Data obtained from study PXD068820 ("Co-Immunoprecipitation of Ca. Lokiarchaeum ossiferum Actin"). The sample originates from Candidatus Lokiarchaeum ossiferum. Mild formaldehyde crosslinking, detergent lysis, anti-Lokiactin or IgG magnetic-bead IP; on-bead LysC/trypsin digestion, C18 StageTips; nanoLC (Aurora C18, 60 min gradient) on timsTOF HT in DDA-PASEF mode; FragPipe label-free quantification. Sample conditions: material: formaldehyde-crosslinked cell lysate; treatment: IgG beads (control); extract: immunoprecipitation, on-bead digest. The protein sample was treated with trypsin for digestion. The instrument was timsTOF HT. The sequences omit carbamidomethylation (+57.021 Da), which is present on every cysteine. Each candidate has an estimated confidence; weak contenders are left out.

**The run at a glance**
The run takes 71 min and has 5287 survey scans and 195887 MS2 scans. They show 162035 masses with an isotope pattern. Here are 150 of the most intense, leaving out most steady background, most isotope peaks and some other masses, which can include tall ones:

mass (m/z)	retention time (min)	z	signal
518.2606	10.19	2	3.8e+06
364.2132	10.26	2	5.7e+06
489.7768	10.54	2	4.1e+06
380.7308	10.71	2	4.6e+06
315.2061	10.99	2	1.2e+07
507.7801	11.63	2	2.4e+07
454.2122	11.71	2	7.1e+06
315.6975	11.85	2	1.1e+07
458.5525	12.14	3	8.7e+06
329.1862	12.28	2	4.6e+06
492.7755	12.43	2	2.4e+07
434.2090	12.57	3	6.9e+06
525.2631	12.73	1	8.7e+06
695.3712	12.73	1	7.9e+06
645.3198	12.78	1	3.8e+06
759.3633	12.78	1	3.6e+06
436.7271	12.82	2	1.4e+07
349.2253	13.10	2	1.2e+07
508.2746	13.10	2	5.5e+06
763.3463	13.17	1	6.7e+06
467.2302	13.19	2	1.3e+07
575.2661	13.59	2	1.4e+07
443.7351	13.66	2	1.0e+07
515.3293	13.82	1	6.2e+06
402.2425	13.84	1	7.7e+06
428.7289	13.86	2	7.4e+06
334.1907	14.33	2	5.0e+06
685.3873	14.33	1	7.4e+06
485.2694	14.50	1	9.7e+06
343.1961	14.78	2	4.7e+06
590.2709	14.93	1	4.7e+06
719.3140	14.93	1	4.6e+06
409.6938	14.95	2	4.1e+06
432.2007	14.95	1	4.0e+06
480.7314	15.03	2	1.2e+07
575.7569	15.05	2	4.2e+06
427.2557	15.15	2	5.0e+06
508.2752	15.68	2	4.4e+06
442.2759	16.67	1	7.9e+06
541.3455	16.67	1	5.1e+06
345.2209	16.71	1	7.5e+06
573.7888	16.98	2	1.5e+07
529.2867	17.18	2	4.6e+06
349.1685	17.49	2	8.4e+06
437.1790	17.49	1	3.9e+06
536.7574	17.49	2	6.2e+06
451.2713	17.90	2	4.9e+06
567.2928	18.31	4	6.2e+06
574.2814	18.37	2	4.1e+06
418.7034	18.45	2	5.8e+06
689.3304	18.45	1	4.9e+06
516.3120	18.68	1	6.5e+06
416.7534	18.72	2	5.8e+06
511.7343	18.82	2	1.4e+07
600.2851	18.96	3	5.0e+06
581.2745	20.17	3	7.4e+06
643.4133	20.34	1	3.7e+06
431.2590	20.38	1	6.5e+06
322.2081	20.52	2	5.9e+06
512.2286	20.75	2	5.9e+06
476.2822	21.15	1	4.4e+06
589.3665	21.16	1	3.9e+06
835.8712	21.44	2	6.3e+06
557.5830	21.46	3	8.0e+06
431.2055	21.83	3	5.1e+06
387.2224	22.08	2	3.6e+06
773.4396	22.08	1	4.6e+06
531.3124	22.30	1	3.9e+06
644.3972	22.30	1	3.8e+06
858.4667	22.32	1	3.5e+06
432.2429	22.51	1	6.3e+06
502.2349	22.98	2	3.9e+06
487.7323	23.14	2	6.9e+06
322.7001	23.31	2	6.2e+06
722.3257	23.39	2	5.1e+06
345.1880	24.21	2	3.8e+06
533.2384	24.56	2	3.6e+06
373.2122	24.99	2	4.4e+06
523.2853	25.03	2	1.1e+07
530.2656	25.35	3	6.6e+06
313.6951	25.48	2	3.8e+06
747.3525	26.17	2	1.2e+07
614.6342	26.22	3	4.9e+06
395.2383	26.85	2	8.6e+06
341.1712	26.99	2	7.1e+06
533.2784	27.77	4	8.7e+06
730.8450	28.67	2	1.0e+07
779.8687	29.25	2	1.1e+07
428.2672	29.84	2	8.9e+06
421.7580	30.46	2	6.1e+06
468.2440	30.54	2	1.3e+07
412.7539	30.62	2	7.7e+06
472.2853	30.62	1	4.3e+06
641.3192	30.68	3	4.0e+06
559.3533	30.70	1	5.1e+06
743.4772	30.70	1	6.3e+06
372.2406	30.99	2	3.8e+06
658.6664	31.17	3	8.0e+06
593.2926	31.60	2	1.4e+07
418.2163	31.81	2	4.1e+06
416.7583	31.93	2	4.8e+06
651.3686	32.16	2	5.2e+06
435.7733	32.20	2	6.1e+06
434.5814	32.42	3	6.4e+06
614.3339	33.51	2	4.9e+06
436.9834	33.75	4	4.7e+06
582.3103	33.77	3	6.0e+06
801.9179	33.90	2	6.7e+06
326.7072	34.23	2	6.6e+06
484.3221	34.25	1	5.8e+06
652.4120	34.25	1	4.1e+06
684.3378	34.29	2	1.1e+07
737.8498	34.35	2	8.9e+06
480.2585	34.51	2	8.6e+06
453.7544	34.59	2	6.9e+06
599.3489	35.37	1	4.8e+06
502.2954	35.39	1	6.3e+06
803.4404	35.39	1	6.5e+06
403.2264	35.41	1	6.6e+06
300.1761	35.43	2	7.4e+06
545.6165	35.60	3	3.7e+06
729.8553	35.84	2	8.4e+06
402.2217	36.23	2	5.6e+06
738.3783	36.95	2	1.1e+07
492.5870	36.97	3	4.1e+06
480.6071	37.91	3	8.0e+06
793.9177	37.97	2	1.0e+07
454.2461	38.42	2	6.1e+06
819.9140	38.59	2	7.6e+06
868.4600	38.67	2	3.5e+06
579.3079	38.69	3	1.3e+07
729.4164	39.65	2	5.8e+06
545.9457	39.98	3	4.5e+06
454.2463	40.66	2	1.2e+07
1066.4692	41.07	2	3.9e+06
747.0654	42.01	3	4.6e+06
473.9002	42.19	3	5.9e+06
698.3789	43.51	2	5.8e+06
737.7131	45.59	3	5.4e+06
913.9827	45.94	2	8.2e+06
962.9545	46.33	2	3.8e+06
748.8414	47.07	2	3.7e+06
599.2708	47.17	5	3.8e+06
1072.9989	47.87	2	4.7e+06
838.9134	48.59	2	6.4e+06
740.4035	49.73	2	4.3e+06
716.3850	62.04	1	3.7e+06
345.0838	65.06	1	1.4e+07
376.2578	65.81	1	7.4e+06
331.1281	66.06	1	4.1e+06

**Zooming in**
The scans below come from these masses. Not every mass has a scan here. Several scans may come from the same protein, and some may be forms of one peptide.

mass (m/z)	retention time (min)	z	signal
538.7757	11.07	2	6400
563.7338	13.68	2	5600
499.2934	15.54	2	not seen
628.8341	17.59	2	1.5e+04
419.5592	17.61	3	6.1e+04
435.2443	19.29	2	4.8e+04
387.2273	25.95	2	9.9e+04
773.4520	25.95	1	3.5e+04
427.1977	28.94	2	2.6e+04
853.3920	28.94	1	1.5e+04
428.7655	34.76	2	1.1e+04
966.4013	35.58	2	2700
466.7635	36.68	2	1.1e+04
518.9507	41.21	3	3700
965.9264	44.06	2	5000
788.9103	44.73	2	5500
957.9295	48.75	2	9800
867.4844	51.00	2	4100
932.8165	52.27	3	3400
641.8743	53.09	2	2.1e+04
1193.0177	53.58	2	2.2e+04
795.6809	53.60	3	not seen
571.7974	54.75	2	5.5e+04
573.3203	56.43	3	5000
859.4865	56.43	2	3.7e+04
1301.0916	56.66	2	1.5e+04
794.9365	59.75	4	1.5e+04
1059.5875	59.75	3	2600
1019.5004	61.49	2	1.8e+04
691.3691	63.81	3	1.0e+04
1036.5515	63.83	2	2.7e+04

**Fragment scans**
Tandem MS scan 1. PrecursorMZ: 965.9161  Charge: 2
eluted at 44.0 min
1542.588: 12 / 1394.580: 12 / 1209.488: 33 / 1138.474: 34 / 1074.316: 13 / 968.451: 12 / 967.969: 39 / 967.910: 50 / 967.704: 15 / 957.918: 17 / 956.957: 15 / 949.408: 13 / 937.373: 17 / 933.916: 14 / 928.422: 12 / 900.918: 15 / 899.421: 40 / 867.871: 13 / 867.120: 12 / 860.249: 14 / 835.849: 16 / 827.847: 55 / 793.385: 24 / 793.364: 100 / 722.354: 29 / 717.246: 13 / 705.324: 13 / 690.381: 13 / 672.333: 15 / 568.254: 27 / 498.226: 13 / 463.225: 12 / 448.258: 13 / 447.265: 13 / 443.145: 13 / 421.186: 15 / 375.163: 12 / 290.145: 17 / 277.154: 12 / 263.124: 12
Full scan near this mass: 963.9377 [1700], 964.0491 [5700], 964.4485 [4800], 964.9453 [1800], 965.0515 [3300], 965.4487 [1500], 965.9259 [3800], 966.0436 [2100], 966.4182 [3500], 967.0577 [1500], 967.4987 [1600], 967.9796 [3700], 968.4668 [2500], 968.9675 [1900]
Potential peptides: {"YIIM(+15.99)NADEGDPGAFMDR": 0.90}
Protein: 4Fe-4S ferredoxin-type domain-containing protein (NEF87_001208, A0ABY6HN34)
Assignments: 290.145 (y2), 421.186 (y3), 568.254 (y4), 793.364 (y7), 1209.488 (y11), 1394.580 (y13), 827.847 (y15^2), 277.154 (b2), 722.354 (b6), 1138.474 (b10), 705.324 (b6-NH3), 949.408 (b8-NH3), 933.916 (precursor-CH4SO^2)

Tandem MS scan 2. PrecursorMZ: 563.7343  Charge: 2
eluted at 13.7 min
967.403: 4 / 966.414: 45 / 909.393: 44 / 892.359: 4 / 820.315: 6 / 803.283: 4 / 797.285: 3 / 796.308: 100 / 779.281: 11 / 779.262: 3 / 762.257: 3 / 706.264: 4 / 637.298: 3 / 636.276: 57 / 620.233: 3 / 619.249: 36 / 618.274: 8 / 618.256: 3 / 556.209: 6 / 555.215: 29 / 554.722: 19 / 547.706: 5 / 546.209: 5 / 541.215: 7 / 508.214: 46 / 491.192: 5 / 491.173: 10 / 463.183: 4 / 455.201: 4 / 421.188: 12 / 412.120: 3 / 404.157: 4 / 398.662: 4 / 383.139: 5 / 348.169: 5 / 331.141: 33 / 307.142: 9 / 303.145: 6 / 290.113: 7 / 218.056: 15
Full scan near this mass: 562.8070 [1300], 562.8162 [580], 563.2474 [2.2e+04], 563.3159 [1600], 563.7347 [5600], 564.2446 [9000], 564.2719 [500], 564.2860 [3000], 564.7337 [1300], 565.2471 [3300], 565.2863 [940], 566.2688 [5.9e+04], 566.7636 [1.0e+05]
Potential peptides: {"CGLCQSNCK": 0.90}
Protein: 4Fe-4S ferredoxin-type domain-containing protein (NEF87_001208, A0ABY6HN34)
Assignments: 307.142 (y2), 421.188 (y3), 508.214 (y4), 636.276 (y5), 796.308 (y6), 398.662 (y6^2), 909.393 (y7), 455.201 (y7^2), 966.414 (y8), 218.056 (b2), 331.141 (b3), 491.173 (b4), 706.264 (b6), 820.315 (b7), 290.113 (y2-NH3), 404.157 (y3-NH3), 491.192 (y4-NH3), 618.274 (y5-H2O), 619.249 (y5-NH3), 779.281 (y6-NH3), 892.359 (y7-NH3), 803.283 (b7-NH3), 303.145 (a3), 554.722 (precursor-H2O^2), 555.215 (precursor-NH3^2)

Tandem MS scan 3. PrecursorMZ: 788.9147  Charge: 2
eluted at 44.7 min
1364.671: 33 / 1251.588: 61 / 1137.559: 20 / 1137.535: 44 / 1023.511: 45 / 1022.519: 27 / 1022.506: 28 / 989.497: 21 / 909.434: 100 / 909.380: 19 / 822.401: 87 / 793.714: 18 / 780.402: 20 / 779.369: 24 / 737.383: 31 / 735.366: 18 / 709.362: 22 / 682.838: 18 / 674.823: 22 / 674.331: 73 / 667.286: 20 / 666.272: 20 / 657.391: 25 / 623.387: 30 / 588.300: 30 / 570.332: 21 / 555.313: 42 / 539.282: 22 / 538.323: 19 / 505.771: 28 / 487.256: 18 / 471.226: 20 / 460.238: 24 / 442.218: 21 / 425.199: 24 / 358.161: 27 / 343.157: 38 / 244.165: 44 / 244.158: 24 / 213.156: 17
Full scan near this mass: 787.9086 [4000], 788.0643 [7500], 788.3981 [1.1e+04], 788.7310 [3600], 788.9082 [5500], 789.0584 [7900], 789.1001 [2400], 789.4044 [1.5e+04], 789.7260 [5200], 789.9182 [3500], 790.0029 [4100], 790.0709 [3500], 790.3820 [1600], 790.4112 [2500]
Potential peptides: {"VILNDISSFQTDPK": 0.99}
Protein: dihydropteroate synthase (NEF87_004582, A0ABY6HZI7)
Assignments: 244.165 (y2), 460.238 (y4), 588.300 (y5), 735.366 (y6), 822.401 (y7), 909.434 (y8), 1022.519 (y9), 1137.535 (y10), 1251.588 (y11), 1364.671 (y12), 682.838 (y12^2), 213.156 (b2), 555.313 (b5), 674.331 (y12-NH3^2), 780.402 (precursor-NH3^2)

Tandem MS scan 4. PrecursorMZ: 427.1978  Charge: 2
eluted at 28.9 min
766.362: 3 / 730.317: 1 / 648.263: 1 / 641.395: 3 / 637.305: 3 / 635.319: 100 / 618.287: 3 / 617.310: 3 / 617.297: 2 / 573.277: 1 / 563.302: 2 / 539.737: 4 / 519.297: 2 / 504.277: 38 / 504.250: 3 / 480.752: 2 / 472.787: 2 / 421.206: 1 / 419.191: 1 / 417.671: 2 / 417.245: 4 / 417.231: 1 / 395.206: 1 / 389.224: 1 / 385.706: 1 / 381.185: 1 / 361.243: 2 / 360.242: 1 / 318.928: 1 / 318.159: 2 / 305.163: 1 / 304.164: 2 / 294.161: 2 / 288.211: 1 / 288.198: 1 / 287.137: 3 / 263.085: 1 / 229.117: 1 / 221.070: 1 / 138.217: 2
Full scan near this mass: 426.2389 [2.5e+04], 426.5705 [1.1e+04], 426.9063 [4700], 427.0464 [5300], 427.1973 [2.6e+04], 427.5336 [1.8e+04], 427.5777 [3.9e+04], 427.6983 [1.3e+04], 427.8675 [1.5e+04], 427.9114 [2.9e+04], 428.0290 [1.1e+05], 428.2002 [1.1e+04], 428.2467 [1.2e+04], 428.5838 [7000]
Potential peptides: {"SMMSLER": 0.99}
Protein: 4Fe-4S ferredoxin-type domain-containing protein (NEF87_001208, A0ABY6HN34)
Assignments: 304.164 (y2), 417.245 (y3), 504.277 (y4), 635.319 (y5), 318.159 (y5^2), 766.362 (y6), 287.137 (y2-NH3), 617.310 (y5-H2O), 618.287 (y5-NH3)

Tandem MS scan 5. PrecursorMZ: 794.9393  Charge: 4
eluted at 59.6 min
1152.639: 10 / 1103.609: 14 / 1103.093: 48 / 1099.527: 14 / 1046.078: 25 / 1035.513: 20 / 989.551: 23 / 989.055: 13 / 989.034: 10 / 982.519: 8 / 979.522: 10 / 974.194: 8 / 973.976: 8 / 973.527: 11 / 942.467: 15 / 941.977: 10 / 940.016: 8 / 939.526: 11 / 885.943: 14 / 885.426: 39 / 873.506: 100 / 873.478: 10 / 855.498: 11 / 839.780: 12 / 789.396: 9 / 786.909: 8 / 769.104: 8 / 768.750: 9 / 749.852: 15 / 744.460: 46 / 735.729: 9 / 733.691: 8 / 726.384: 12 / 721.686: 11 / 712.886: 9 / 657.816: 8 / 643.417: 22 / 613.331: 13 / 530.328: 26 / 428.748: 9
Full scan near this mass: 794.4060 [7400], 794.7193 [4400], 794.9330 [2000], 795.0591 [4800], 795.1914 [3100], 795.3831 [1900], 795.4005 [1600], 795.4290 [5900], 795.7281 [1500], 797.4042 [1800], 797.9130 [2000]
Potential peptides: {"IKPPYPAVSGLWDRPTVVNNVETIAQLAK": 0.90}
Protein: 4Fe-4S ferredoxin-type domain-containing protein (NEF87_001208, A0ABY6HN34)
Assignments: 530.328 (y5), 643.417 (y6), 744.460 (y7), 873.506 (y8), 712.886 (b13^2), 939.526 (b17^2), 989.055 (b18^2), 1046.078 (b19^2), 1103.093 (b20^2), 735.729 (b20^3), 1152.639 (b21^2), 768.750 (b21^3), 855.498 (y8-H2O), 428.748 (y8-NH3^2), 1103.609 (y20-H2O^2), 989.551 (b18^2 isotope)

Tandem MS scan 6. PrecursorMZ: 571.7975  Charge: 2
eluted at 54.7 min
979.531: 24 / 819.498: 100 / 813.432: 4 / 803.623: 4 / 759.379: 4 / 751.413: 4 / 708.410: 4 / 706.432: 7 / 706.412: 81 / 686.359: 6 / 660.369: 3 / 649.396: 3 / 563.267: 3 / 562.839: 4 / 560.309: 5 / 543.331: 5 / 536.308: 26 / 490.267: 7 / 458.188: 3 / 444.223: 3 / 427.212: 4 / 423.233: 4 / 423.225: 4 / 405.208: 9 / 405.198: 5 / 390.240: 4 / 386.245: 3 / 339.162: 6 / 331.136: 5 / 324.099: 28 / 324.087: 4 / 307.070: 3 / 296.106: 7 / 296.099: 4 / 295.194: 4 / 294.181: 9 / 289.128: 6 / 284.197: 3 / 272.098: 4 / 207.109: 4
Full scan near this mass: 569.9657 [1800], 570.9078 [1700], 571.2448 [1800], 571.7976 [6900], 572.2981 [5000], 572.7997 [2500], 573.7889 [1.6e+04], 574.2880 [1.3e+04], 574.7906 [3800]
Potential peptides: {"YCLGLLEFK": 0.99}
Protein: 4Fe-4S ferredoxin-type domain-containing protein (NEF87_001208, A0ABY6HN34)
Assignments: 294.181 (y2), 423.225 (y3), 536.308 (y4), 649.396 (y5), 706.412 (y6), 819.498 (y7), 979.531 (y8), 490.267 (y8^2), 324.099 (b2), 405.208 (y3-H2O), 296.106 (a2), 284.197 (LGL internal)

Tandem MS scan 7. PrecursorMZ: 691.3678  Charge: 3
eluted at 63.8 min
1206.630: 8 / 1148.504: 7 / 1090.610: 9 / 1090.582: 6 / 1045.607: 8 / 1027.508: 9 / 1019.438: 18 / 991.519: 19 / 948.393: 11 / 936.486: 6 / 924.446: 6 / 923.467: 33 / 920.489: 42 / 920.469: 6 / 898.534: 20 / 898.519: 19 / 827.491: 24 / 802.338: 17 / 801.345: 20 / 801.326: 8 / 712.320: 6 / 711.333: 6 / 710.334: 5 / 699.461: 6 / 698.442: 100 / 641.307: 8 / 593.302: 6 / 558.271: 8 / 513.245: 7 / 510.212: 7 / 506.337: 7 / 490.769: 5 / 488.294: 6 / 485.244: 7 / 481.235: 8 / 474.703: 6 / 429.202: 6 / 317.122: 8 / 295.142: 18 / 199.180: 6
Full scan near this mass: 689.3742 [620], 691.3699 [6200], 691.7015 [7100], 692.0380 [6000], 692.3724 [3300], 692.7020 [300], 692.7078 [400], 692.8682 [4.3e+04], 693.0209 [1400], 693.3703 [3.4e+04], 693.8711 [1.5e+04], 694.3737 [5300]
Potential peptides: {"IIPVGCVGACFAEPILDIK": 0.90}
Protein: 4Fe-4S ferredoxin-type domain-containing protein (NEF87_001208, A0ABY6HN34)
Assignments: 698.442 (y6), 827.491 (y7), 898.519 (y8), 1045.607 (y9), 923.467 (y17^2), 1027.508 (b10), 199.180 (a2)

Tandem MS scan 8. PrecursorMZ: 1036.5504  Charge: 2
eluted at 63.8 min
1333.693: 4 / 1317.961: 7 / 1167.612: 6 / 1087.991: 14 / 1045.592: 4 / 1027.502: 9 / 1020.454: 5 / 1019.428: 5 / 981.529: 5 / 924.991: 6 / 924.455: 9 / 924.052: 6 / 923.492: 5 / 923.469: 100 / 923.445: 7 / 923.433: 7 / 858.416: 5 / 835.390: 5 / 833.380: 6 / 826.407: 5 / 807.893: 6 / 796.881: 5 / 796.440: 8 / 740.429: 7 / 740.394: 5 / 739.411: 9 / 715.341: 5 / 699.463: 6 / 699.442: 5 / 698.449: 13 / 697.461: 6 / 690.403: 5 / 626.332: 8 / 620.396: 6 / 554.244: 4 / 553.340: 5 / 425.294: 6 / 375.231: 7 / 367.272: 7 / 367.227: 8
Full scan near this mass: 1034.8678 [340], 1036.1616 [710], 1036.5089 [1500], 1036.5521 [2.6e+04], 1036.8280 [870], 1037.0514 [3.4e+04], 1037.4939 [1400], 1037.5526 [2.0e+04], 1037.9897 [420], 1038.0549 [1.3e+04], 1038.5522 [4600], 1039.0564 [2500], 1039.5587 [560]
The same neutral mass as scan 7, at another charge and at about the same time. The peaks in common include that scan's b10, y6, y9 and y17^2.
Potential peptides: {"IIPVGCVGACFAEPILDIK": 0.90}
Protein: 4Fe-4S ferredoxin-type domain-containing protein (NEF87_001208, A0ABY6HN34)
Assignments: 375.231 (y3), 698.449 (y6), 1045.592 (y9), 1333.693 (y12), 796.881 (y14^2), 923.469 (y17^2), 739.411 (b7), 796.440 (b8), 1027.502 (b10)

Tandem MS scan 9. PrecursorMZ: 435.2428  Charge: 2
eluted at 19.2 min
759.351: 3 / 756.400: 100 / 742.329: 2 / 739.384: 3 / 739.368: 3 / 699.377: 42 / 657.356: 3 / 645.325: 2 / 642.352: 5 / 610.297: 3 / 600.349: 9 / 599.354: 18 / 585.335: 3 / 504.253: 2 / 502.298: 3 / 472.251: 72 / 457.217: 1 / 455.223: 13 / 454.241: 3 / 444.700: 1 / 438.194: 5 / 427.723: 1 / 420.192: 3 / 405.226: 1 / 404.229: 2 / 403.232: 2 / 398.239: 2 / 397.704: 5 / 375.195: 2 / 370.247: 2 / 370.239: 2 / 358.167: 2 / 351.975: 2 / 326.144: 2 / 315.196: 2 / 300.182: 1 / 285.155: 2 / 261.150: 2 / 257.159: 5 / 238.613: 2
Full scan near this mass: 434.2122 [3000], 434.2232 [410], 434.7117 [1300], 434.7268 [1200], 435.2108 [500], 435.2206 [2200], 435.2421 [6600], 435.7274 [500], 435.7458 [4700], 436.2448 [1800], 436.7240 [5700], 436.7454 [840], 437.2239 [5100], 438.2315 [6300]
Potential peptides: {"IGGGIPNNK": 0.99}
Protein: 4Fe-4S ferredoxin-type domain-containing protein (NEF87_001208, A0ABY6HN34)
Assignments: 375.195 (y3), 472.251 (y4), 585.335 (y5), 642.352 (y6), 699.377 (y7), 756.400 (y8), 285.155 (b4), 398.239 (b5), 358.167 (y3-NH3), 454.241 (y4-H2O), 455.223 (y4-NH3), 739.368 (y8-NH3), 257.159 (a4), 370.247 (a5), 326.144 (PNN internal)

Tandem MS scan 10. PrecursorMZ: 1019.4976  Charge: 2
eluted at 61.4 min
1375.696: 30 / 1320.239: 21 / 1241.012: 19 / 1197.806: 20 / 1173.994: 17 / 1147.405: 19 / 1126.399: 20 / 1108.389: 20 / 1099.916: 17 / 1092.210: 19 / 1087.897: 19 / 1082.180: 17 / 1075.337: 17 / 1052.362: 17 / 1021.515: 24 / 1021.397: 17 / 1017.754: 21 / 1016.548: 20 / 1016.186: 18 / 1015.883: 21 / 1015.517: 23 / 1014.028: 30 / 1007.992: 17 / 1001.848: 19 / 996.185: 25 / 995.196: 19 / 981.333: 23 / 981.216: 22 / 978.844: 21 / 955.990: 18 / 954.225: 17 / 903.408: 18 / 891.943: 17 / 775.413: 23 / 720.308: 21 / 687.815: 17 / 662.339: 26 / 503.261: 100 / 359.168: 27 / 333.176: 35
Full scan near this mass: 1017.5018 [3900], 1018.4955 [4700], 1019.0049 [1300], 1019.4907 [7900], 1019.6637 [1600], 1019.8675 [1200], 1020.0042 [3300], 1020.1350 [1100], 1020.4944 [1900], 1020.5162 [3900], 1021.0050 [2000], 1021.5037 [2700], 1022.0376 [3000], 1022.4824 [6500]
Potential peptides: {"GAGAFVCGEETALIESIEGK": 0.90}
Protein: 4Fe-4S ferredoxin-type domain-containing protein (NEF87_001208, A0ABY6HN34)
Assignments: 333.176 (y3), 662.339 (y6), 775.413 (y7), 1375.696 (y13), 503.261 (b6), 720.308 (b8)

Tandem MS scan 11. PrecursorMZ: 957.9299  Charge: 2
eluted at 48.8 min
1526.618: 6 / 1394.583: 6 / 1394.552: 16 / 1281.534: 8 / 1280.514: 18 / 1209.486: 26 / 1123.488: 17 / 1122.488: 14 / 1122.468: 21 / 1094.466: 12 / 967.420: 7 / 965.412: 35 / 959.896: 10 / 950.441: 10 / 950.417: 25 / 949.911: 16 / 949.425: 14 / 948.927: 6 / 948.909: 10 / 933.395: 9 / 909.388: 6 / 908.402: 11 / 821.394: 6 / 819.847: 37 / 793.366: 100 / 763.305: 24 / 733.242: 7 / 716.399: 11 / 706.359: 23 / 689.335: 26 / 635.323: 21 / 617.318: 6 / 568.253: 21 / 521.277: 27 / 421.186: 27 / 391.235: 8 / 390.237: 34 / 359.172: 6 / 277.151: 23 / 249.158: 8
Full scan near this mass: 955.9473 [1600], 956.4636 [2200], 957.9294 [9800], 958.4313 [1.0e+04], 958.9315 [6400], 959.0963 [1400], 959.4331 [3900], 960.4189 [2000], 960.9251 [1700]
Against scan 1, this peptide measures about 15.97 Da lighter. Recurring here: that scan's b2, y3, y4, y7, y11 and y13. Shifted by that mass, divided by the ion's charge: scan 1's y15^2 to 819.847.
Potential peptides: {"YIIMNADEGDPGAFMDR": 0.99}
Protein: 4Fe-4S ferredoxin-type domain-containing protein (NEF87_001208, A0ABY6HN34)
Assignments: 421.186 (y3), 568.253 (y4), 793.366 (y7), 908.402 (y8), 965.412 (y9), 1094.466 (y10), 1209.486 (y11), 1280.514 (y12), 1394.552 (y13), 763.305 (y14^2), 819.847 (y15^2), 277.151 (b2), 390.237 (b3), 521.277 (b4), 635.323 (b5), 706.359 (b6), 821.394 (b7), 950.417 (b8), 1122.468 (b10), 617.318 (b5-H2O), 689.335 (b6-NH3), 933.395 (b8-NH3), 249.158 (a2), 948.909 (precursor-H2O^2), 949.425 (precursor-NH3^2), 359.172 (IMN internal)

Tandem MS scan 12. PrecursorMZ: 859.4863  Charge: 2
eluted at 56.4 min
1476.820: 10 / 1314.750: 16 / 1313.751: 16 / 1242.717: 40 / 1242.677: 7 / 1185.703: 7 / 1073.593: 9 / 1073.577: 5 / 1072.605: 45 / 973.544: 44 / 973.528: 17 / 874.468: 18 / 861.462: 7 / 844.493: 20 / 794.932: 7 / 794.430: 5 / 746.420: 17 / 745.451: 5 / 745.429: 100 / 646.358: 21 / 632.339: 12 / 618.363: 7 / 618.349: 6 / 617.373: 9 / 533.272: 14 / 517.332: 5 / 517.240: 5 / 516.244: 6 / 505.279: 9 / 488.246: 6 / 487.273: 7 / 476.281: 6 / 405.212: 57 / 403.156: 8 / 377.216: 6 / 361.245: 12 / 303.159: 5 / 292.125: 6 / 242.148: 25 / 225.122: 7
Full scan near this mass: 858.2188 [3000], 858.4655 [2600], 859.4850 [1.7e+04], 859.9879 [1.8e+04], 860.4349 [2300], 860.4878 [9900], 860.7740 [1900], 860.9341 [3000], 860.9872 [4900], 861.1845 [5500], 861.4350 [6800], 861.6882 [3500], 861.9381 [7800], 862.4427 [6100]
Potential peptides: {"IQYAGLVEVPMGVTIK": 0.99}
Protein: 4Fe-4S ferredoxin-type domain-containing protein (NEF87_001208, A0ABY6HN34)
Assignments: 361.245 (y3), 517.332 (y5), 844.493 (y8), 973.544 (y9), 487.273 (y9^2), 1072.605 (y10), 1185.703 (y11), 1242.717 (y12), 1313.751 (y13), 1476.820 (y14), 242.148 (b2), 405.212 (b3), 533.272 (b5), 646.358 (b6), 745.429 (b7), 874.468 (b8), 973.528 (b9), 794.430 (y15-NH3^2), 225.122 (b2-NH3), 516.244 (b5-NH3), 377.216 (a3), 505.279 (a5), 618.363 (a6), 794.932 (y15-NH3^2 isotope), 1314.750 (y13 isotope)

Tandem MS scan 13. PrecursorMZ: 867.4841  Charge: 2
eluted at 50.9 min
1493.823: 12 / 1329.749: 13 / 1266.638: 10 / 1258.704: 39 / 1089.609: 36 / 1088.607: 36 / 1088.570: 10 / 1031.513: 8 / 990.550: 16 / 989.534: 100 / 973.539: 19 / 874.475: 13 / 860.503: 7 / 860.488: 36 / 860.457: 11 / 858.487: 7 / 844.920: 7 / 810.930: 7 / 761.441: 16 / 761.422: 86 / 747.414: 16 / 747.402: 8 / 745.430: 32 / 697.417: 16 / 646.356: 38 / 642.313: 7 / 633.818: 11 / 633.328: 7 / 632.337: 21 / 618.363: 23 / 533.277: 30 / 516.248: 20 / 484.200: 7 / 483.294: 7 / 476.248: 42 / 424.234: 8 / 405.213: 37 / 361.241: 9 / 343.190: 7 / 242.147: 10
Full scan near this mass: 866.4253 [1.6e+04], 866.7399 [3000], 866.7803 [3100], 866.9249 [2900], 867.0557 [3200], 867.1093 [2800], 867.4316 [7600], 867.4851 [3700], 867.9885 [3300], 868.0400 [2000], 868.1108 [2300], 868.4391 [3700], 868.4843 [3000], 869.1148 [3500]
Compared with scan 12, the neutral mass is about 16.00 Da heavier. Shared peaks include scan 12's b2, b3, b5, b6, b7, b8, b9 and y3. Moved by the same mass: that scan's y8 to 860.488, y9 to 989.534, y10 to 1088.607, y12 to 1258.704, y13 to 1329.749.
Potential peptides: {"IQYAGLVEVPM(+15.99)GVTIK": 0.99}
Protein: 4Fe-4S ferredoxin-type domain-containing protein (NEF87_001208, A0ABY6HN34)
Assignments: 361.241 (y3), 761.422 (y7), 860.488 (y8), 989.534 (y9), 1088.607 (y10), 1258.704 (y12), 1329.749 (y13), 810.930 (y15^2), 242.147 (b2), 405.213 (b3), 476.248 (b4), 533.277 (b5), 646.356 (b6), 745.430 (b7), 874.475 (b8), 973.539 (b9), 516.248 (b5-NH3), 618.363 (a6), 858.487 (precursor-H2O^2), 1089.609 (y10 isotope)

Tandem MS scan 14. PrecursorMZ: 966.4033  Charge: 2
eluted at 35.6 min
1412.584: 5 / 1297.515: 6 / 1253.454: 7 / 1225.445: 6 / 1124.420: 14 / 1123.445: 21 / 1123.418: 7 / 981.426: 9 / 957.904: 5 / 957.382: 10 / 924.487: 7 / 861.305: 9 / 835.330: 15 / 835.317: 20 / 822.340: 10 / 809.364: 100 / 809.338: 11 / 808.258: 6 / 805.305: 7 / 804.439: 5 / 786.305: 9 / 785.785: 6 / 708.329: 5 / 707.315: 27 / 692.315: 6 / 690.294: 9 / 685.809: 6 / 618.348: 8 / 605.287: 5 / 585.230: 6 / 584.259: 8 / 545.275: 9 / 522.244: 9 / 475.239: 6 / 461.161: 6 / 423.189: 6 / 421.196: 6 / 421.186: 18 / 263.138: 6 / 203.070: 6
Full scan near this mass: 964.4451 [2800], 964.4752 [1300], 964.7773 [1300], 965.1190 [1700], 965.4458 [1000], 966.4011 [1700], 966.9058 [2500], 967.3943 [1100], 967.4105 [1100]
Potential peptides: unassigned

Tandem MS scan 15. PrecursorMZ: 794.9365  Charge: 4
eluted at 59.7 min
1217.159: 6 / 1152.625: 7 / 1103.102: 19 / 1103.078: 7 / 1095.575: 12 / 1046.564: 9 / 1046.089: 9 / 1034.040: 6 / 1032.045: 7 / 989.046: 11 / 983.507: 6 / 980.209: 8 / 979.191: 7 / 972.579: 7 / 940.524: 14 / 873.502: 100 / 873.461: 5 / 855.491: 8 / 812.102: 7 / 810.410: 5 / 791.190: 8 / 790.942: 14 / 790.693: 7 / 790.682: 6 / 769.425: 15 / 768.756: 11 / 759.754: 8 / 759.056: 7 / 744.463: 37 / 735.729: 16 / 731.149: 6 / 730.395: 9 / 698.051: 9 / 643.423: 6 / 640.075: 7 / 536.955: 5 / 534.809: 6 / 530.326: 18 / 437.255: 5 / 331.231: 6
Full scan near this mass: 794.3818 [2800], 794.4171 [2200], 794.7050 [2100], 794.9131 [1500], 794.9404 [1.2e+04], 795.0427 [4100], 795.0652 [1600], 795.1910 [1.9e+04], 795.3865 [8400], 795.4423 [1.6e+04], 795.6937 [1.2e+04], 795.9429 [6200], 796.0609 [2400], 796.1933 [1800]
Same precursor as scan 5 and at about the same time. Shared peaks include scan 5's b20^2, b20^3, b21^2, b21^3, y5, y6, y7 and y8.
Potential peptides: {"IKPPYPAVSGLWDRPTVVNNVETIAQLAK": 0.90}
Protein: 4Fe-4S ferredoxin-type domain-containing protein (NEF87_001208, A0ABY6HN34)
Assignments: 331.231 (y3), 530.326 (y5), 643.423 (y6), 744.463 (y7), 873.502 (y8), 437.255 (y8^2), 972.579 (y9), 979.191 (y27^3), 790.942 (b14^2), 989.046 (b18^2), 1046.089 (b19^2), 1103.102 (b20^2), 735.729 (b20^3), 1152.625 (b21^2), 768.756 (b21^3), 1217.159 (b22^2), 855.491 (y8-H2O), 534.809 (y10-H2O^2), 790.682 (precursor-NH3^4)

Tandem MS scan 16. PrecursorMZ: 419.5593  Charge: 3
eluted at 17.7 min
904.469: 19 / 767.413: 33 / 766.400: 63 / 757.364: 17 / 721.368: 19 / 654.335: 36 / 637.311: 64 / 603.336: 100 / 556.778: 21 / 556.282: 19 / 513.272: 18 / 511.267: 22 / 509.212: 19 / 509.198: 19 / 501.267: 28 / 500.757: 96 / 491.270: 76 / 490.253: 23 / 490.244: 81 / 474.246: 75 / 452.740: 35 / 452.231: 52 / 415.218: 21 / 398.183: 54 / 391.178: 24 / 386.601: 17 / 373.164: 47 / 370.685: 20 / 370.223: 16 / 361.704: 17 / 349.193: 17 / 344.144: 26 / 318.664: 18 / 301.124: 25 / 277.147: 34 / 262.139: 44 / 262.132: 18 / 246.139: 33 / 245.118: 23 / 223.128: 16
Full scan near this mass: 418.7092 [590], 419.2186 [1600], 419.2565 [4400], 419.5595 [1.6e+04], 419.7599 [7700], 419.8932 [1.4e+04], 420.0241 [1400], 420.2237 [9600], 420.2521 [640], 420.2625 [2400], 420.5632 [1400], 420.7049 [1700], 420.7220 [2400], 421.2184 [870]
Potential peptides: {"KQPHYIVEDK": 0.99}
Protein: 4Fe-4S ferredoxin-type domain-containing protein (NEF87_001208, A0ABY6HN34)
Assignments: 262.139 (y2), 391.178 (y3), 490.253 (y4), 603.336 (y5), 766.400 (y6), 452.231 (y7^2), 500.757 (y8^2), 491.270 (b4), 246.139 (b4^2), 654.335 (b5), 767.413 (b6), 556.282 (y9-NH3^2), 474.246 (b4-NH3), 637.311 (b5-NH3), 318.664 (b5-H2O^2), 344.144 (VED internal), 398.183 (PHY internal), 511.267 (PHYI internal)

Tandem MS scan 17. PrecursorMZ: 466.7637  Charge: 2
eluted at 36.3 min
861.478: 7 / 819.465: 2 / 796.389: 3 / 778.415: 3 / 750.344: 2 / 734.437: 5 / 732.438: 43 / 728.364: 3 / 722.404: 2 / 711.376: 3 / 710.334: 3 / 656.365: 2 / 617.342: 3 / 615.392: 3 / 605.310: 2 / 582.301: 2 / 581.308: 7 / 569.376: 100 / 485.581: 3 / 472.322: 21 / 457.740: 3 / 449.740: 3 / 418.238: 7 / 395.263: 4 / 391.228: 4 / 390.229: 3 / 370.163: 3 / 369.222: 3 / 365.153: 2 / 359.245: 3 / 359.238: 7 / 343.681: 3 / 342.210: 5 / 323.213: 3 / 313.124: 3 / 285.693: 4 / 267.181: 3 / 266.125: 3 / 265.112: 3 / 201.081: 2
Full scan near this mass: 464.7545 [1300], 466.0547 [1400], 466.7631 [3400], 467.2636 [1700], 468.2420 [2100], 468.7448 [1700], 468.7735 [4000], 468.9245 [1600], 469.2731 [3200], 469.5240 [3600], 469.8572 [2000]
Potential peptides: {"AEYPLAIR": 0.99}
Protein: 4Fe-4S ferredoxin-type domain-containing protein (NEF87_001208, A0ABY6HN34)
Assignments: 359.238 (y3), 472.322 (y4), 569.376 (y5), 732.438 (y6), 861.478 (y7), 342.210 (y3-NH3), 395.263 (PLAI internal)

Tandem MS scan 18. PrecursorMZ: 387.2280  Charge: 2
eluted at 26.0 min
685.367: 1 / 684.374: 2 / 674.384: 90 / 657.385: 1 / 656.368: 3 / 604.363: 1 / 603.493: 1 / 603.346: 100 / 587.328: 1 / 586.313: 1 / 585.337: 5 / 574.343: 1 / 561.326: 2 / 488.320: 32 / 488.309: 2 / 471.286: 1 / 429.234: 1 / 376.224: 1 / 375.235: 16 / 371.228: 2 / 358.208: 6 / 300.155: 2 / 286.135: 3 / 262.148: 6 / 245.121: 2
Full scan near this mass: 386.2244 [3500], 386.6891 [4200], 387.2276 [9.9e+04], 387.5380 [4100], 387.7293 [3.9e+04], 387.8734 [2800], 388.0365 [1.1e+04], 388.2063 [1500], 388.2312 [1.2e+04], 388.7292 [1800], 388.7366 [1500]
Potential peptides: {"VADIISR": 0.99}
Protein: 4Fe-4S ferredoxin-type domain-containing protein (NEF87_001208, A0ABY6HN34)
Assignments: 262.148 (y2), 375.235 (y3), 488.320 (y4), 603.346 (y5), 674.384 (y6), 358.208 (y3-NH3), 585.337 (y5-H2O), 656.368 (y6-H2O), 300.155 (ADI internal), 429.234 (DIIS internal)

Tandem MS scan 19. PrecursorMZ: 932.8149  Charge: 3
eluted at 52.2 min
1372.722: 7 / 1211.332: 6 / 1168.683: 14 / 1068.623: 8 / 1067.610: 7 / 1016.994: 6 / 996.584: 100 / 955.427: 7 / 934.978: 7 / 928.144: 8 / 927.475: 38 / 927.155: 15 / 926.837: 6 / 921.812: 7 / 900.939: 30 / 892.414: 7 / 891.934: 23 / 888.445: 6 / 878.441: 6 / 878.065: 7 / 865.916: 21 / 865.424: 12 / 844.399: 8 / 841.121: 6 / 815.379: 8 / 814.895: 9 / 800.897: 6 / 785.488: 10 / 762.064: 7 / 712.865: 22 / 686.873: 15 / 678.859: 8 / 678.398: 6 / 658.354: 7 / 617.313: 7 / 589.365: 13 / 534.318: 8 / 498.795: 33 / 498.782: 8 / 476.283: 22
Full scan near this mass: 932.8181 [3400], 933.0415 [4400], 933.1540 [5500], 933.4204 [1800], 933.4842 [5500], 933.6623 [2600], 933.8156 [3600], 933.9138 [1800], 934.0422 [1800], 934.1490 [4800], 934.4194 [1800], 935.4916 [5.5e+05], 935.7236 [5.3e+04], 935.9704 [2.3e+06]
Potential peptides: {"LSHVIQDTSLCGLGM(+15.99)TAPNPVLSTLR": 0.90}
Protein: 4Fe-4S ferredoxin-type domain-containing protein (NEF87_001208, A0ABY6HN34)
Assignments: 476.283 (y4), 589.365 (y5), 785.488 (y7), 996.584 (y9), 498.795 (y9^2), 1067.610 (y10), 534.318 (y10^2), 1168.683 (y11), 658.354 (y12^2), 1372.722 (y13), 686.873 (y13^2), 678.398 (b6), 712.865 (b13^2), 814.895 (b15^2), 865.424 (b16^2), 900.939 (b17^2), 891.934 (b17-H2O^2), 892.414 (b17-NH3^2), 927.155 (precursor-NH3^3), 1068.623 (y10 isotope)

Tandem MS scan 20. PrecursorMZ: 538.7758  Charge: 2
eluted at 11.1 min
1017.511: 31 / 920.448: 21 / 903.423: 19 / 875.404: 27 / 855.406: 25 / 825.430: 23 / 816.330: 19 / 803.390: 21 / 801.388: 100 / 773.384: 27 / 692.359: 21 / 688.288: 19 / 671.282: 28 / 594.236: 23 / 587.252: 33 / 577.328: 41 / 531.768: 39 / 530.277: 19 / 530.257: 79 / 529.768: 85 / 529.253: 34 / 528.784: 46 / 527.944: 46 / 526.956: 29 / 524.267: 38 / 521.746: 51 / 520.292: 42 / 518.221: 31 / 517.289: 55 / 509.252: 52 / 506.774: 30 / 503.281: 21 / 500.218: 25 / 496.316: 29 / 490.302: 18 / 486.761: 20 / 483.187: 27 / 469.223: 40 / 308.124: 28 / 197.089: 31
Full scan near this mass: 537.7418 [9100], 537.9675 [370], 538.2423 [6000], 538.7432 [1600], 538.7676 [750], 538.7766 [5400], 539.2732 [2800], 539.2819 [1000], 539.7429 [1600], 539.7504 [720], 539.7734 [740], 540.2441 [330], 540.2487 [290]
Potential peptides: {"RNNDSTITR": 0.99}
Protein: Uncharacterized protein (NEF87_004727, A0ABY6I1I8)
Assignments: 490.302 (y4), 577.328 (y5), 692.359 (y6), 920.448 (y8), 500.218 (b4), 587.252 (b5), 688.288 (b6), 801.388 (b7), 903.423 (y8-NH3), 483.187 (b4-NH3), 671.282 (b6-NH3), 773.384 (a7), 529.768 (precursor-H2O^2), 530.257 (precursor-NH3^2)

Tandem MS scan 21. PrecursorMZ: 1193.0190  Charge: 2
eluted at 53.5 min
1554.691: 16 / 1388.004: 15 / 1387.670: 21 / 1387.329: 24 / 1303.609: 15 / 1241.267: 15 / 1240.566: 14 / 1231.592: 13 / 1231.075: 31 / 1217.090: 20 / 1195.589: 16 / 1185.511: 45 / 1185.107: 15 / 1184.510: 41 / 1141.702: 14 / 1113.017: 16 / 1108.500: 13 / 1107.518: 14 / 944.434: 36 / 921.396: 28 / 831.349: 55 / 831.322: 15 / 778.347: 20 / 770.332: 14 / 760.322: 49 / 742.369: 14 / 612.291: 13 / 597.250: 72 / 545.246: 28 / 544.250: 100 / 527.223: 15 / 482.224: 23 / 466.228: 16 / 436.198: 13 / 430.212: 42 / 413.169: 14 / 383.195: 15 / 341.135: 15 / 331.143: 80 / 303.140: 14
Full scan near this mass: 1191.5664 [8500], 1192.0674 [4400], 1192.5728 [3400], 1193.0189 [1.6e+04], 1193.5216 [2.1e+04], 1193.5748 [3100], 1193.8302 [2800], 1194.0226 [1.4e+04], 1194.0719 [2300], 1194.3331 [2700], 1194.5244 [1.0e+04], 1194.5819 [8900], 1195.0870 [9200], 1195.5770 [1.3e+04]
Potential peptides: {"CGLVNPESYEEYLAYDDGYK": 0.99}
Protein: 4Fe-4S ferredoxin-type domain-containing protein (NEF87_001208, A0ABY6HN34)
Assignments: 482.224 (y4), 597.250 (y5), 760.322 (y6), 831.349 (y7), 944.434 (y8), 1107.518 (y9), 921.396 (y15^2), 1113.017 (y19^2), 331.143 (b3), 430.212 (b4), 544.250 (b5), 1554.691 (b13), 527.223 (b5-NH3), 1184.510 (precursor-NH3^2)

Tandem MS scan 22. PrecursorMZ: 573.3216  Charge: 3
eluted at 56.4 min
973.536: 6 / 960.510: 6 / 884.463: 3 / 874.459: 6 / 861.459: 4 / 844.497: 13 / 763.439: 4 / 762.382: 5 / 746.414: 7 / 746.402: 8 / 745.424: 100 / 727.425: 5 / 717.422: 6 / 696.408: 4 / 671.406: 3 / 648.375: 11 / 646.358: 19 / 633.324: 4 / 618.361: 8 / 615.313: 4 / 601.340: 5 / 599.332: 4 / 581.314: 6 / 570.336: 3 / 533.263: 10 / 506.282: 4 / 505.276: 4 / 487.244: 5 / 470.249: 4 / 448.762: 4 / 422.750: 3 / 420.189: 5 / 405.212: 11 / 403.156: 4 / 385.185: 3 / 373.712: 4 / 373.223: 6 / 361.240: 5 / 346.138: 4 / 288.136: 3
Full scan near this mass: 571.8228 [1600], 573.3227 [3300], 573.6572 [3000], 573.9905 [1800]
Same neutral mass as scan 12, at another charge and at about the same time. Recurring here: scan 12's b3, b5, b6, b7, b8, b9, y3 and y8.
Potential peptides: {"IQYAGLVEVPMGVTIK": 0.99}
Protein: 4Fe-4S ferredoxin-type domain-containing protein (NEF87_001208, A0ABY6HN34)
Assignments: 361.240 (y3), 648.375 (y6), 373.223 (y7^2), 844.497 (y8), 422.750 (y8^2), 405.212 (b3), 533.263 (b5), 646.358 (b6), 745.424 (b7), 874.459 (b8), 973.536 (b9), 727.425 (b7-H2O), 505.276 (a5), 618.361 (a6), 288.136 (MGV internal), 420.189 (QYAG internal)

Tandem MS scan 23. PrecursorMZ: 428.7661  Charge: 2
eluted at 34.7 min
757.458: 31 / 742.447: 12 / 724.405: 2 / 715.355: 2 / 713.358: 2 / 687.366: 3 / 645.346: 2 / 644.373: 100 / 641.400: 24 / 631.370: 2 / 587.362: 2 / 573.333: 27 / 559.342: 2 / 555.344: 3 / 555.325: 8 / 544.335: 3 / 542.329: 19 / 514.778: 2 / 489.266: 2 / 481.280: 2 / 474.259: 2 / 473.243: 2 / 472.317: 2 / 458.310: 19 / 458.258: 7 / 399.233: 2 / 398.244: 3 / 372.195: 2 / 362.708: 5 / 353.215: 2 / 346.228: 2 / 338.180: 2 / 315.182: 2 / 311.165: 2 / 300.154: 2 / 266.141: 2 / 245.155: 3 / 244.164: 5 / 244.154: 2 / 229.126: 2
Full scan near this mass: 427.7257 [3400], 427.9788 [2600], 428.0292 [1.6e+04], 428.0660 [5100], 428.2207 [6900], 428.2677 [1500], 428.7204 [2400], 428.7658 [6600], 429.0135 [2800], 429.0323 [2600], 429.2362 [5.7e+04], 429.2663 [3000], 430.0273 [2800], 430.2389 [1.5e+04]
Potential peptides: {"VIANSKPK": 0.98}
Protein: tryptophan synthase (NEF87_002846, A0ABY6HVE1)
Assignments: 244.164 (y2), 573.333 (y5), 644.373 (y6), 757.458 (y7), 398.244 (b4), 555.325 (y5-H2O)

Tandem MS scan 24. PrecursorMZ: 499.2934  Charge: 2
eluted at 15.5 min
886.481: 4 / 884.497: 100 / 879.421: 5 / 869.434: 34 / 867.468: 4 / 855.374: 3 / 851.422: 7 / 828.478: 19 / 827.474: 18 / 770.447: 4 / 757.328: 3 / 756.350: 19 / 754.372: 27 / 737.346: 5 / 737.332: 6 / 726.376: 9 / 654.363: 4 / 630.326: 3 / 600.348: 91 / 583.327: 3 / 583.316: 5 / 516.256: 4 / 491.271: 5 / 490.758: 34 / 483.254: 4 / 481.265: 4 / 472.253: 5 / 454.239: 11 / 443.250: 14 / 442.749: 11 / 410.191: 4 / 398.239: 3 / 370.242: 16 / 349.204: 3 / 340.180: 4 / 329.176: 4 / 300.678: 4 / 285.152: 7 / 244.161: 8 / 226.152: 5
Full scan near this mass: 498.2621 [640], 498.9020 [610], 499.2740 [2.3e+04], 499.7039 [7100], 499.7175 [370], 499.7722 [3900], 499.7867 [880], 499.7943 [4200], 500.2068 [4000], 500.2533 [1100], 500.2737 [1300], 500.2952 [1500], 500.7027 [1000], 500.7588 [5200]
Compared with scan 9, the neutral mass is about 128.10 Da heavier. Recurring here: that scan's b4 and b5. Shifted by that mass: that scan's y4 to 600.348 (y5 here), y6 to 770.447 (y7 here), y7 to 827.474 (y8 here), y8 to 884.497 (y9 here).
Potential peptides: {"IGGGIPNNKK": 0.99}
Protein: 4Fe-4S ferredoxin-type domain-containing protein (NEF87_001208, A0ABY6HN34)
Assignments: 600.348 (y5), 300.678 (y5^2), 770.447 (y7), 827.474 (y8), 884.497 (y9), 442.749 (y9^2), 285.152 (b4), 398.239 (b5), 583.316 (y5-NH3), 867.468 (y9-NH3), 370.242 (a5), 454.239 (PNNK internal), 828.478 (y8 isotope)

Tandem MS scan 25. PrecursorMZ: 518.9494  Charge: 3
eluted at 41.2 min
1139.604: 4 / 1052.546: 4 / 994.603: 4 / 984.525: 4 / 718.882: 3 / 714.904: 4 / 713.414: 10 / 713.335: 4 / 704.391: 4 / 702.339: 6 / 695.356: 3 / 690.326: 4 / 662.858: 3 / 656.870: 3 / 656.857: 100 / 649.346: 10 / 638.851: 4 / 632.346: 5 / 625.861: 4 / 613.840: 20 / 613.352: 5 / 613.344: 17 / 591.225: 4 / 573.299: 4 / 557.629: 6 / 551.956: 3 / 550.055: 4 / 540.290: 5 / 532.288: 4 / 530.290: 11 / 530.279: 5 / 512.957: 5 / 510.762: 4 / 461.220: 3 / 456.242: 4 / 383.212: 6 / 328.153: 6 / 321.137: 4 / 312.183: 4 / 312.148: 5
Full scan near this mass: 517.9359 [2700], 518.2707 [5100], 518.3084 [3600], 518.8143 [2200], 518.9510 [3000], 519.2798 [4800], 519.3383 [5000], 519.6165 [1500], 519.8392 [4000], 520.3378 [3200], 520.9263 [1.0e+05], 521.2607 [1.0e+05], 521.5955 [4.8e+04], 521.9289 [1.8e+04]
Potential peptides: {"(+42.01)-SLSSERPIIFAHR": 0.99}
Protein: GP-PDE domain-containing protein (NEF87_003300, A0ABY6HUB6)
Assignments: 312.183 (y2), 383.212 (y3), 530.279 (y4), 613.344 (y10^2), 656.857 (y11^2), 713.414 (y12^2), 702.339 (b6), 704.391 (y12-H2O^2), 512.957 (precursor-H2O^3)

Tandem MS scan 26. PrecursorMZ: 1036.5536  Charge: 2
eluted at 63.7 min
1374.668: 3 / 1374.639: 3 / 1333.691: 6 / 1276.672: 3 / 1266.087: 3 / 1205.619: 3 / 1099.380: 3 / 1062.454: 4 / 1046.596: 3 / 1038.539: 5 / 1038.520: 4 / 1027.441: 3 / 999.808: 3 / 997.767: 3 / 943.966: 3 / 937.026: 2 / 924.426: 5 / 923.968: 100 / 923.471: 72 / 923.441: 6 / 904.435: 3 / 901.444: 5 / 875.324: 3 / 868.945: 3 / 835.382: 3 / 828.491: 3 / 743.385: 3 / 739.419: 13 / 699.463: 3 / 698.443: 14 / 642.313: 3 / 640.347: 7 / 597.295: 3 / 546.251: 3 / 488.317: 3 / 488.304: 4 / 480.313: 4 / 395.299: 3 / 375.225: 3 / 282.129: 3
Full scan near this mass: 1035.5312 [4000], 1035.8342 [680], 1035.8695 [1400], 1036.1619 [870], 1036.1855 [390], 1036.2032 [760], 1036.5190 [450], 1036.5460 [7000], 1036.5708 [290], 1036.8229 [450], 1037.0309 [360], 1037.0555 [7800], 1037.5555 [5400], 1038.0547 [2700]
The same precursor as scan 8 and at about the same time. Recurring here: scan 8's b7, y3, y6, y12 and y17^2.
Potential peptides: {"IIPVGCVGACFAEPILDIK": 0.99}
Protein: 4Fe-4S ferredoxin-type domain-containing protein (NEF87_001208, A0ABY6HN34)
Assignments: 375.225 (y3), 488.304 (y4), 698.443 (y6), 1205.619 (y10), 1276.672 (y11), 1333.691 (y12), 923.471 (y17^2), 480.313 (b5), 640.347 (b6), 739.419 (b7), 1374.668 (b13), 923.968 (y17^2 isotope)

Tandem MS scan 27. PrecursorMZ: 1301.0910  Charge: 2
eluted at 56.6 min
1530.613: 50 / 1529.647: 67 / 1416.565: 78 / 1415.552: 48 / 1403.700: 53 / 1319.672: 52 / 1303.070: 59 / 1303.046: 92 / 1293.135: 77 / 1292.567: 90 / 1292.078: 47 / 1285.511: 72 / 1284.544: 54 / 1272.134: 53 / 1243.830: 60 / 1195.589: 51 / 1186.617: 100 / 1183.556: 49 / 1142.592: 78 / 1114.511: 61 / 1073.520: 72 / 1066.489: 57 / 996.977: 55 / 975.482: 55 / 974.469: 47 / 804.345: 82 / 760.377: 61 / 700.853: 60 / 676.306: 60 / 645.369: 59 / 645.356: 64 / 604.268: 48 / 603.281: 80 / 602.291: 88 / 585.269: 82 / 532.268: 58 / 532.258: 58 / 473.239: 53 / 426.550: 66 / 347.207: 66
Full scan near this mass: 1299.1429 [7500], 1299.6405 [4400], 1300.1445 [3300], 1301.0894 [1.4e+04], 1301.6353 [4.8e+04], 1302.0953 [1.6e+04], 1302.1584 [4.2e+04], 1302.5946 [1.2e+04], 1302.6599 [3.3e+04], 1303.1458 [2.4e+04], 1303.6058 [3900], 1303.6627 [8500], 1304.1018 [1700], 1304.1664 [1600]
Potential peptides: {"ETGAIMGSGGLVIMDESTCMVDTAR": 0.90}
Protein: 4Fe-4S ferredoxin-type domain-containing protein (NEF87_001208, A0ABY6HN34)
Assignments: 347.207 (y3), 1284.544 (y11), 1415.552 (y12), 603.281 (b6), 804.345 (b9), 974.469 (b11), 1073.520 (b12), 1186.617 (b13), 585.269 (b6-H2O), 1292.078 (precursor-H2O^2), 1292.567 (precursor-NH3^2), 1416.565 (y12 isotope)

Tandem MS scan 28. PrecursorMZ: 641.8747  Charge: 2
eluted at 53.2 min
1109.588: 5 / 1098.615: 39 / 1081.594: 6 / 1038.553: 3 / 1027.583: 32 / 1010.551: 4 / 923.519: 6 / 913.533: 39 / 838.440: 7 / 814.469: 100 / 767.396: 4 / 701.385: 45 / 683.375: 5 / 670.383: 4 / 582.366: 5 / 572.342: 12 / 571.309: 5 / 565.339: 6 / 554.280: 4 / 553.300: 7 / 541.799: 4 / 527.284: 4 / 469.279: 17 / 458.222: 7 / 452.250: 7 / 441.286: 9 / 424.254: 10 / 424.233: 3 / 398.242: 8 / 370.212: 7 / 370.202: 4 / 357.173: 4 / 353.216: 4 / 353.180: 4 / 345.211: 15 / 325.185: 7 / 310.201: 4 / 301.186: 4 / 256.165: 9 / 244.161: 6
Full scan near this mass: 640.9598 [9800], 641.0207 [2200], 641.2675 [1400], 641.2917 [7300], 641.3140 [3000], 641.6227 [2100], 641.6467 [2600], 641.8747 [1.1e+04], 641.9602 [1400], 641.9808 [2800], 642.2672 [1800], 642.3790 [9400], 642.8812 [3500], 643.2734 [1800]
Potential peptides: {"ALANVLENLTPK": 0.99}
Protein: 4Fe-4S ferredoxin-type domain-containing protein (NEF87_001208, A0ABY6HN34)
Assignments: 345.211 (y3), 572.342 (y5), 701.385 (y6), 814.469 (y7), 913.533 (y8), 1027.583 (y9), 1098.615 (y10), 256.165 (b3), 370.212 (b4), 469.279 (b5), 582.366 (b6), 683.375 (y6-H2O), 1010.551 (y9-NH3), 1081.594 (y10-NH3), 353.180 (b4-NH3), 452.250 (b5-NH3), 565.339 (b6-NH3), 441.286 (a5), 398.242 (LANV internal), 458.222 (ENLT internal)

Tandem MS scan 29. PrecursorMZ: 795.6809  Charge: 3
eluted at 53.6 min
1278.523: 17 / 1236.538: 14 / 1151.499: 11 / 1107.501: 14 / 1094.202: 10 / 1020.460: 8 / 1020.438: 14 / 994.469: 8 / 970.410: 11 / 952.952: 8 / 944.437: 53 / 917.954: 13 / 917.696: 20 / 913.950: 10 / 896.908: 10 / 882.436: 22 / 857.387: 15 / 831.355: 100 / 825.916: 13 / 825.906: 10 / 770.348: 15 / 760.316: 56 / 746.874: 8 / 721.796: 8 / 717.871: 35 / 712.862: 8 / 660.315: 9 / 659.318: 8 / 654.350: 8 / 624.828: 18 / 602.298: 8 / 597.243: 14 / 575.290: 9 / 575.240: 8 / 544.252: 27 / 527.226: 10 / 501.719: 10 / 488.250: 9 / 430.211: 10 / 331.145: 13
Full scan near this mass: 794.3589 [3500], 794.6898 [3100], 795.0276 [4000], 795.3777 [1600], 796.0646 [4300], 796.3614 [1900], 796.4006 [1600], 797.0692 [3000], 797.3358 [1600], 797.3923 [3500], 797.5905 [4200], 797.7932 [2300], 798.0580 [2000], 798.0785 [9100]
Same neutral mass as scan 21, at another charge and at about the same time. The peaks in common include scan 21's b3, b4, b5, y5, y6, y7, y8 and y9.
Potential peptides: {"CGLVNPESYEEYLAYDDGYK": 0.99}
Protein: 4Fe-4S ferredoxin-type domain-containing protein (NEF87_001208, A0ABY6HN34)
Assignments: 597.243 (y5), 760.316 (y6), 831.355 (y7), 944.437 (y8), 1107.501 (y9), 1236.538 (y10), 331.145 (b3), 430.211 (b4), 544.252 (b5), 770.348 (b7), 857.387 (b8), 1020.438 (b9), 1278.523 (b11), 527.226 (b5-NH3)

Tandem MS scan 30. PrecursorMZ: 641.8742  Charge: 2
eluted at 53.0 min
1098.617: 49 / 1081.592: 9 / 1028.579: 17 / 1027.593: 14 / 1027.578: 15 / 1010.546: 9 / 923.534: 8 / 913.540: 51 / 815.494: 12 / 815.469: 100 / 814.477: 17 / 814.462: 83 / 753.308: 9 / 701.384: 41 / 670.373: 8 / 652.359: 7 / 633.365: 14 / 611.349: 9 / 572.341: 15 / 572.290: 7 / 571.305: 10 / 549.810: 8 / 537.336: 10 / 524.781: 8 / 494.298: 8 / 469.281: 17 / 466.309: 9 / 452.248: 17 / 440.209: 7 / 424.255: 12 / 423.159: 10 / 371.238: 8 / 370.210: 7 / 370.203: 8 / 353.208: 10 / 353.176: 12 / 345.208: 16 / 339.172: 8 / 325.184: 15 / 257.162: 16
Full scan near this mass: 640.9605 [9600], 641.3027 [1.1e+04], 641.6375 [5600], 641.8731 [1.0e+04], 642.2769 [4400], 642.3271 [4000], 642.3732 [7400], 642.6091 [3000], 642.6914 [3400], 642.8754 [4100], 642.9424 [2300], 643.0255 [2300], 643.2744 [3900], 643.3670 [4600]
Same precursor as scan 28 and at about the same time. Recurring here: scan 28's b5, y3, y5, y6, y7, y8, y9 and y10.
Potential peptides: {"ALANVLENLTPK": 0.99}
Protein: 4Fe-4S ferredoxin-type domain-containing protein (NEF87_001208, A0ABY6HN34)
Assignments: 345.208 (y3), 572.341 (y5), 701.384 (y6), 814.462 (y7), 913.540 (y8), 1027.578 (y9), 1098.617 (y10), 549.810 (y10^2), 370.210 (b4), 469.281 (b5), 1010.546 (y9-NH3), 1081.592 (y10-NH3), 353.176 (b4-NH3), 452.248 (b5-NH3), 633.365 (precursor-NH3^2), 1028.579 (y9 isotope)

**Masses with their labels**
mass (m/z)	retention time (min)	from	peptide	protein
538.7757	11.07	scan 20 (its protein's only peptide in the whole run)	RNNDSTITR	Uncharacterized protein (A0ABY6I1I8) (rests on one peptide)
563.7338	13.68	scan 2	CGLCQSNCK	4Fe-4S ferredoxin-type domain-containing protein (A0ABY6HN34)
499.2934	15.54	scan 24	IGGGIPNNKK	4Fe-4S ferredoxin-type domain-containing protein (A0ABY6HN34)
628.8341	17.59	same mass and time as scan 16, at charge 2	KQPHYIVEDK	4Fe-4S ferredoxin-type domain-containing protein (A0ABY6HN34)
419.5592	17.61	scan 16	KQPHYIVEDK	4Fe-4S ferredoxin-type domain-containing protein (A0ABY6HN34)
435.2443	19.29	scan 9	IGGGIPNNK	4Fe-4S ferredoxin-type domain-containing protein (A0ABY6HN34)
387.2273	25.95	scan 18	VADIISR	4Fe-4S ferredoxin-type domain-containing protein (A0ABY6HN34)
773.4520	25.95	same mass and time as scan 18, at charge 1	VADIISR	4Fe-4S ferredoxin-type domain-containing protein (A0ABY6HN34)
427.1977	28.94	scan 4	SMMSLER	4Fe-4S ferredoxin-type domain-containing protein (A0ABY6HN34)
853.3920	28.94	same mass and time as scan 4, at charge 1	SMMSLER	4Fe-4S ferredoxin-type domain-containing protein (A0ABY6HN34)
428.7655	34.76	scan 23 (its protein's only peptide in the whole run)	VIANSKPK	tryptophan synthase (A0ABY6HVE1) (rests on one peptide)
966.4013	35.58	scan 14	no label	-
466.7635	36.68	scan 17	AEYPLAIR	4Fe-4S ferredoxin-type domain-containing protein (A0ABY6HN34)
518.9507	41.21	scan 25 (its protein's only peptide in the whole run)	(+42.01)-SLSSERPIIFAHR	GP-PDE domain-containing protein (A0ABY6HUB6) (rests on one peptide)
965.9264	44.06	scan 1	YIIM(+15.99)NADEGDPGAFMDR	4Fe-4S ferredoxin-type domain-containing protein (A0ABY6HN34)
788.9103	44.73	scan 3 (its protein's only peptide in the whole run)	VILNDISSFQTDPK	dihydropteroate synthase (A0ABY6HZI7) (rests on one peptide)
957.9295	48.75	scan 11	YIIMNADEGDPGAFMDR	4Fe-4S ferredoxin-type domain-containing protein (A0ABY6HN34)
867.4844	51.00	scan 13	IQYAGLVEVPM(+15.99)GVTIK	4Fe-4S ferredoxin-type domain-containing protein (A0ABY6HN34)
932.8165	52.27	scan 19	LSHVIQDTSLCGLGM(+15.99)TAPNPVLSTLR	4Fe-4S ferredoxin-type domain-containing protein (A0ABY6HN34)
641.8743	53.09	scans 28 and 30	ALANVLENLTPK	4Fe-4S ferredoxin-type domain-containing protein (A0ABY6HN34)
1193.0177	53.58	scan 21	CGLVNPESYEEYLAYDDGYK	4Fe-4S ferredoxin-type domain-containing protein (A0ABY6HN34)
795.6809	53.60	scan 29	CGLVNPESYEEYLAYDDGYK	4Fe-4S ferredoxin-type domain-containing protein (A0ABY6HN34)
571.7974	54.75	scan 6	YCLGLLEFK	4Fe-4S ferredoxin-type domain-containing protein (A0ABY6HN34)
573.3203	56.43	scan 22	IQYAGLVEVPMGVTIK	4Fe-4S ferredoxin-type domain-containing protein (A0ABY6HN34)
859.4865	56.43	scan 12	IQYAGLVEVPMGVTIK	4Fe-4S ferredoxin-type domain-containing protein (A0ABY6HN34)
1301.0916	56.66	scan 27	ETGAIMGSGGLVIMDESTCMVDTAR	4Fe-4S ferredoxin-type domain-containing protein (A0ABY6HN34)
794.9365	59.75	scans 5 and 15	IKPPYPAVSGLWDRPTVVNNVETIAQLAK	4Fe-4S ferredoxin-type domain-containing protein (A0ABY6HN34)
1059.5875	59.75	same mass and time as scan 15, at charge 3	IKPPYPAVSGLWDRPTVVNNVETIAQLAK	4Fe-4S ferredoxin-type domain-containing protein (A0ABY6HN34)
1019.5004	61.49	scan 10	GAGAFVCGEETALIESIEGK	4Fe-4S ferredoxin-type domain-containing protein (A0ABY6HN34)
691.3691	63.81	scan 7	IIPVGCVGACFAEPILDIK	4Fe-4S ferredoxin-type domain-containing protein (A0ABY6HN34)
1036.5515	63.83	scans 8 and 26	IIPVGCVGACFAEPILDIK	4Fe-4S ferredoxin-type domain-containing protein (A0ABY6HN34)

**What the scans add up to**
- Scans 1, 2, 4, 5, 6, 7, 8, 9, 10, 11, 12, 13, 15, 16, 17, 18, 19, 21, 22, 24, 26, 27, 28, 29 and 30: 17 peptides of 4Fe-4S ferredoxin-type domain-containing protein (NEF87_001208, A0ABY6HN34). These scans cover residues 71-89, 106-112, 159-190, 229-245, 277-284, 317-336, 342-370, 399-414, 419-428, 458-482, 529-561, 580-588, 614-623 and 627-635 of its 642 residues.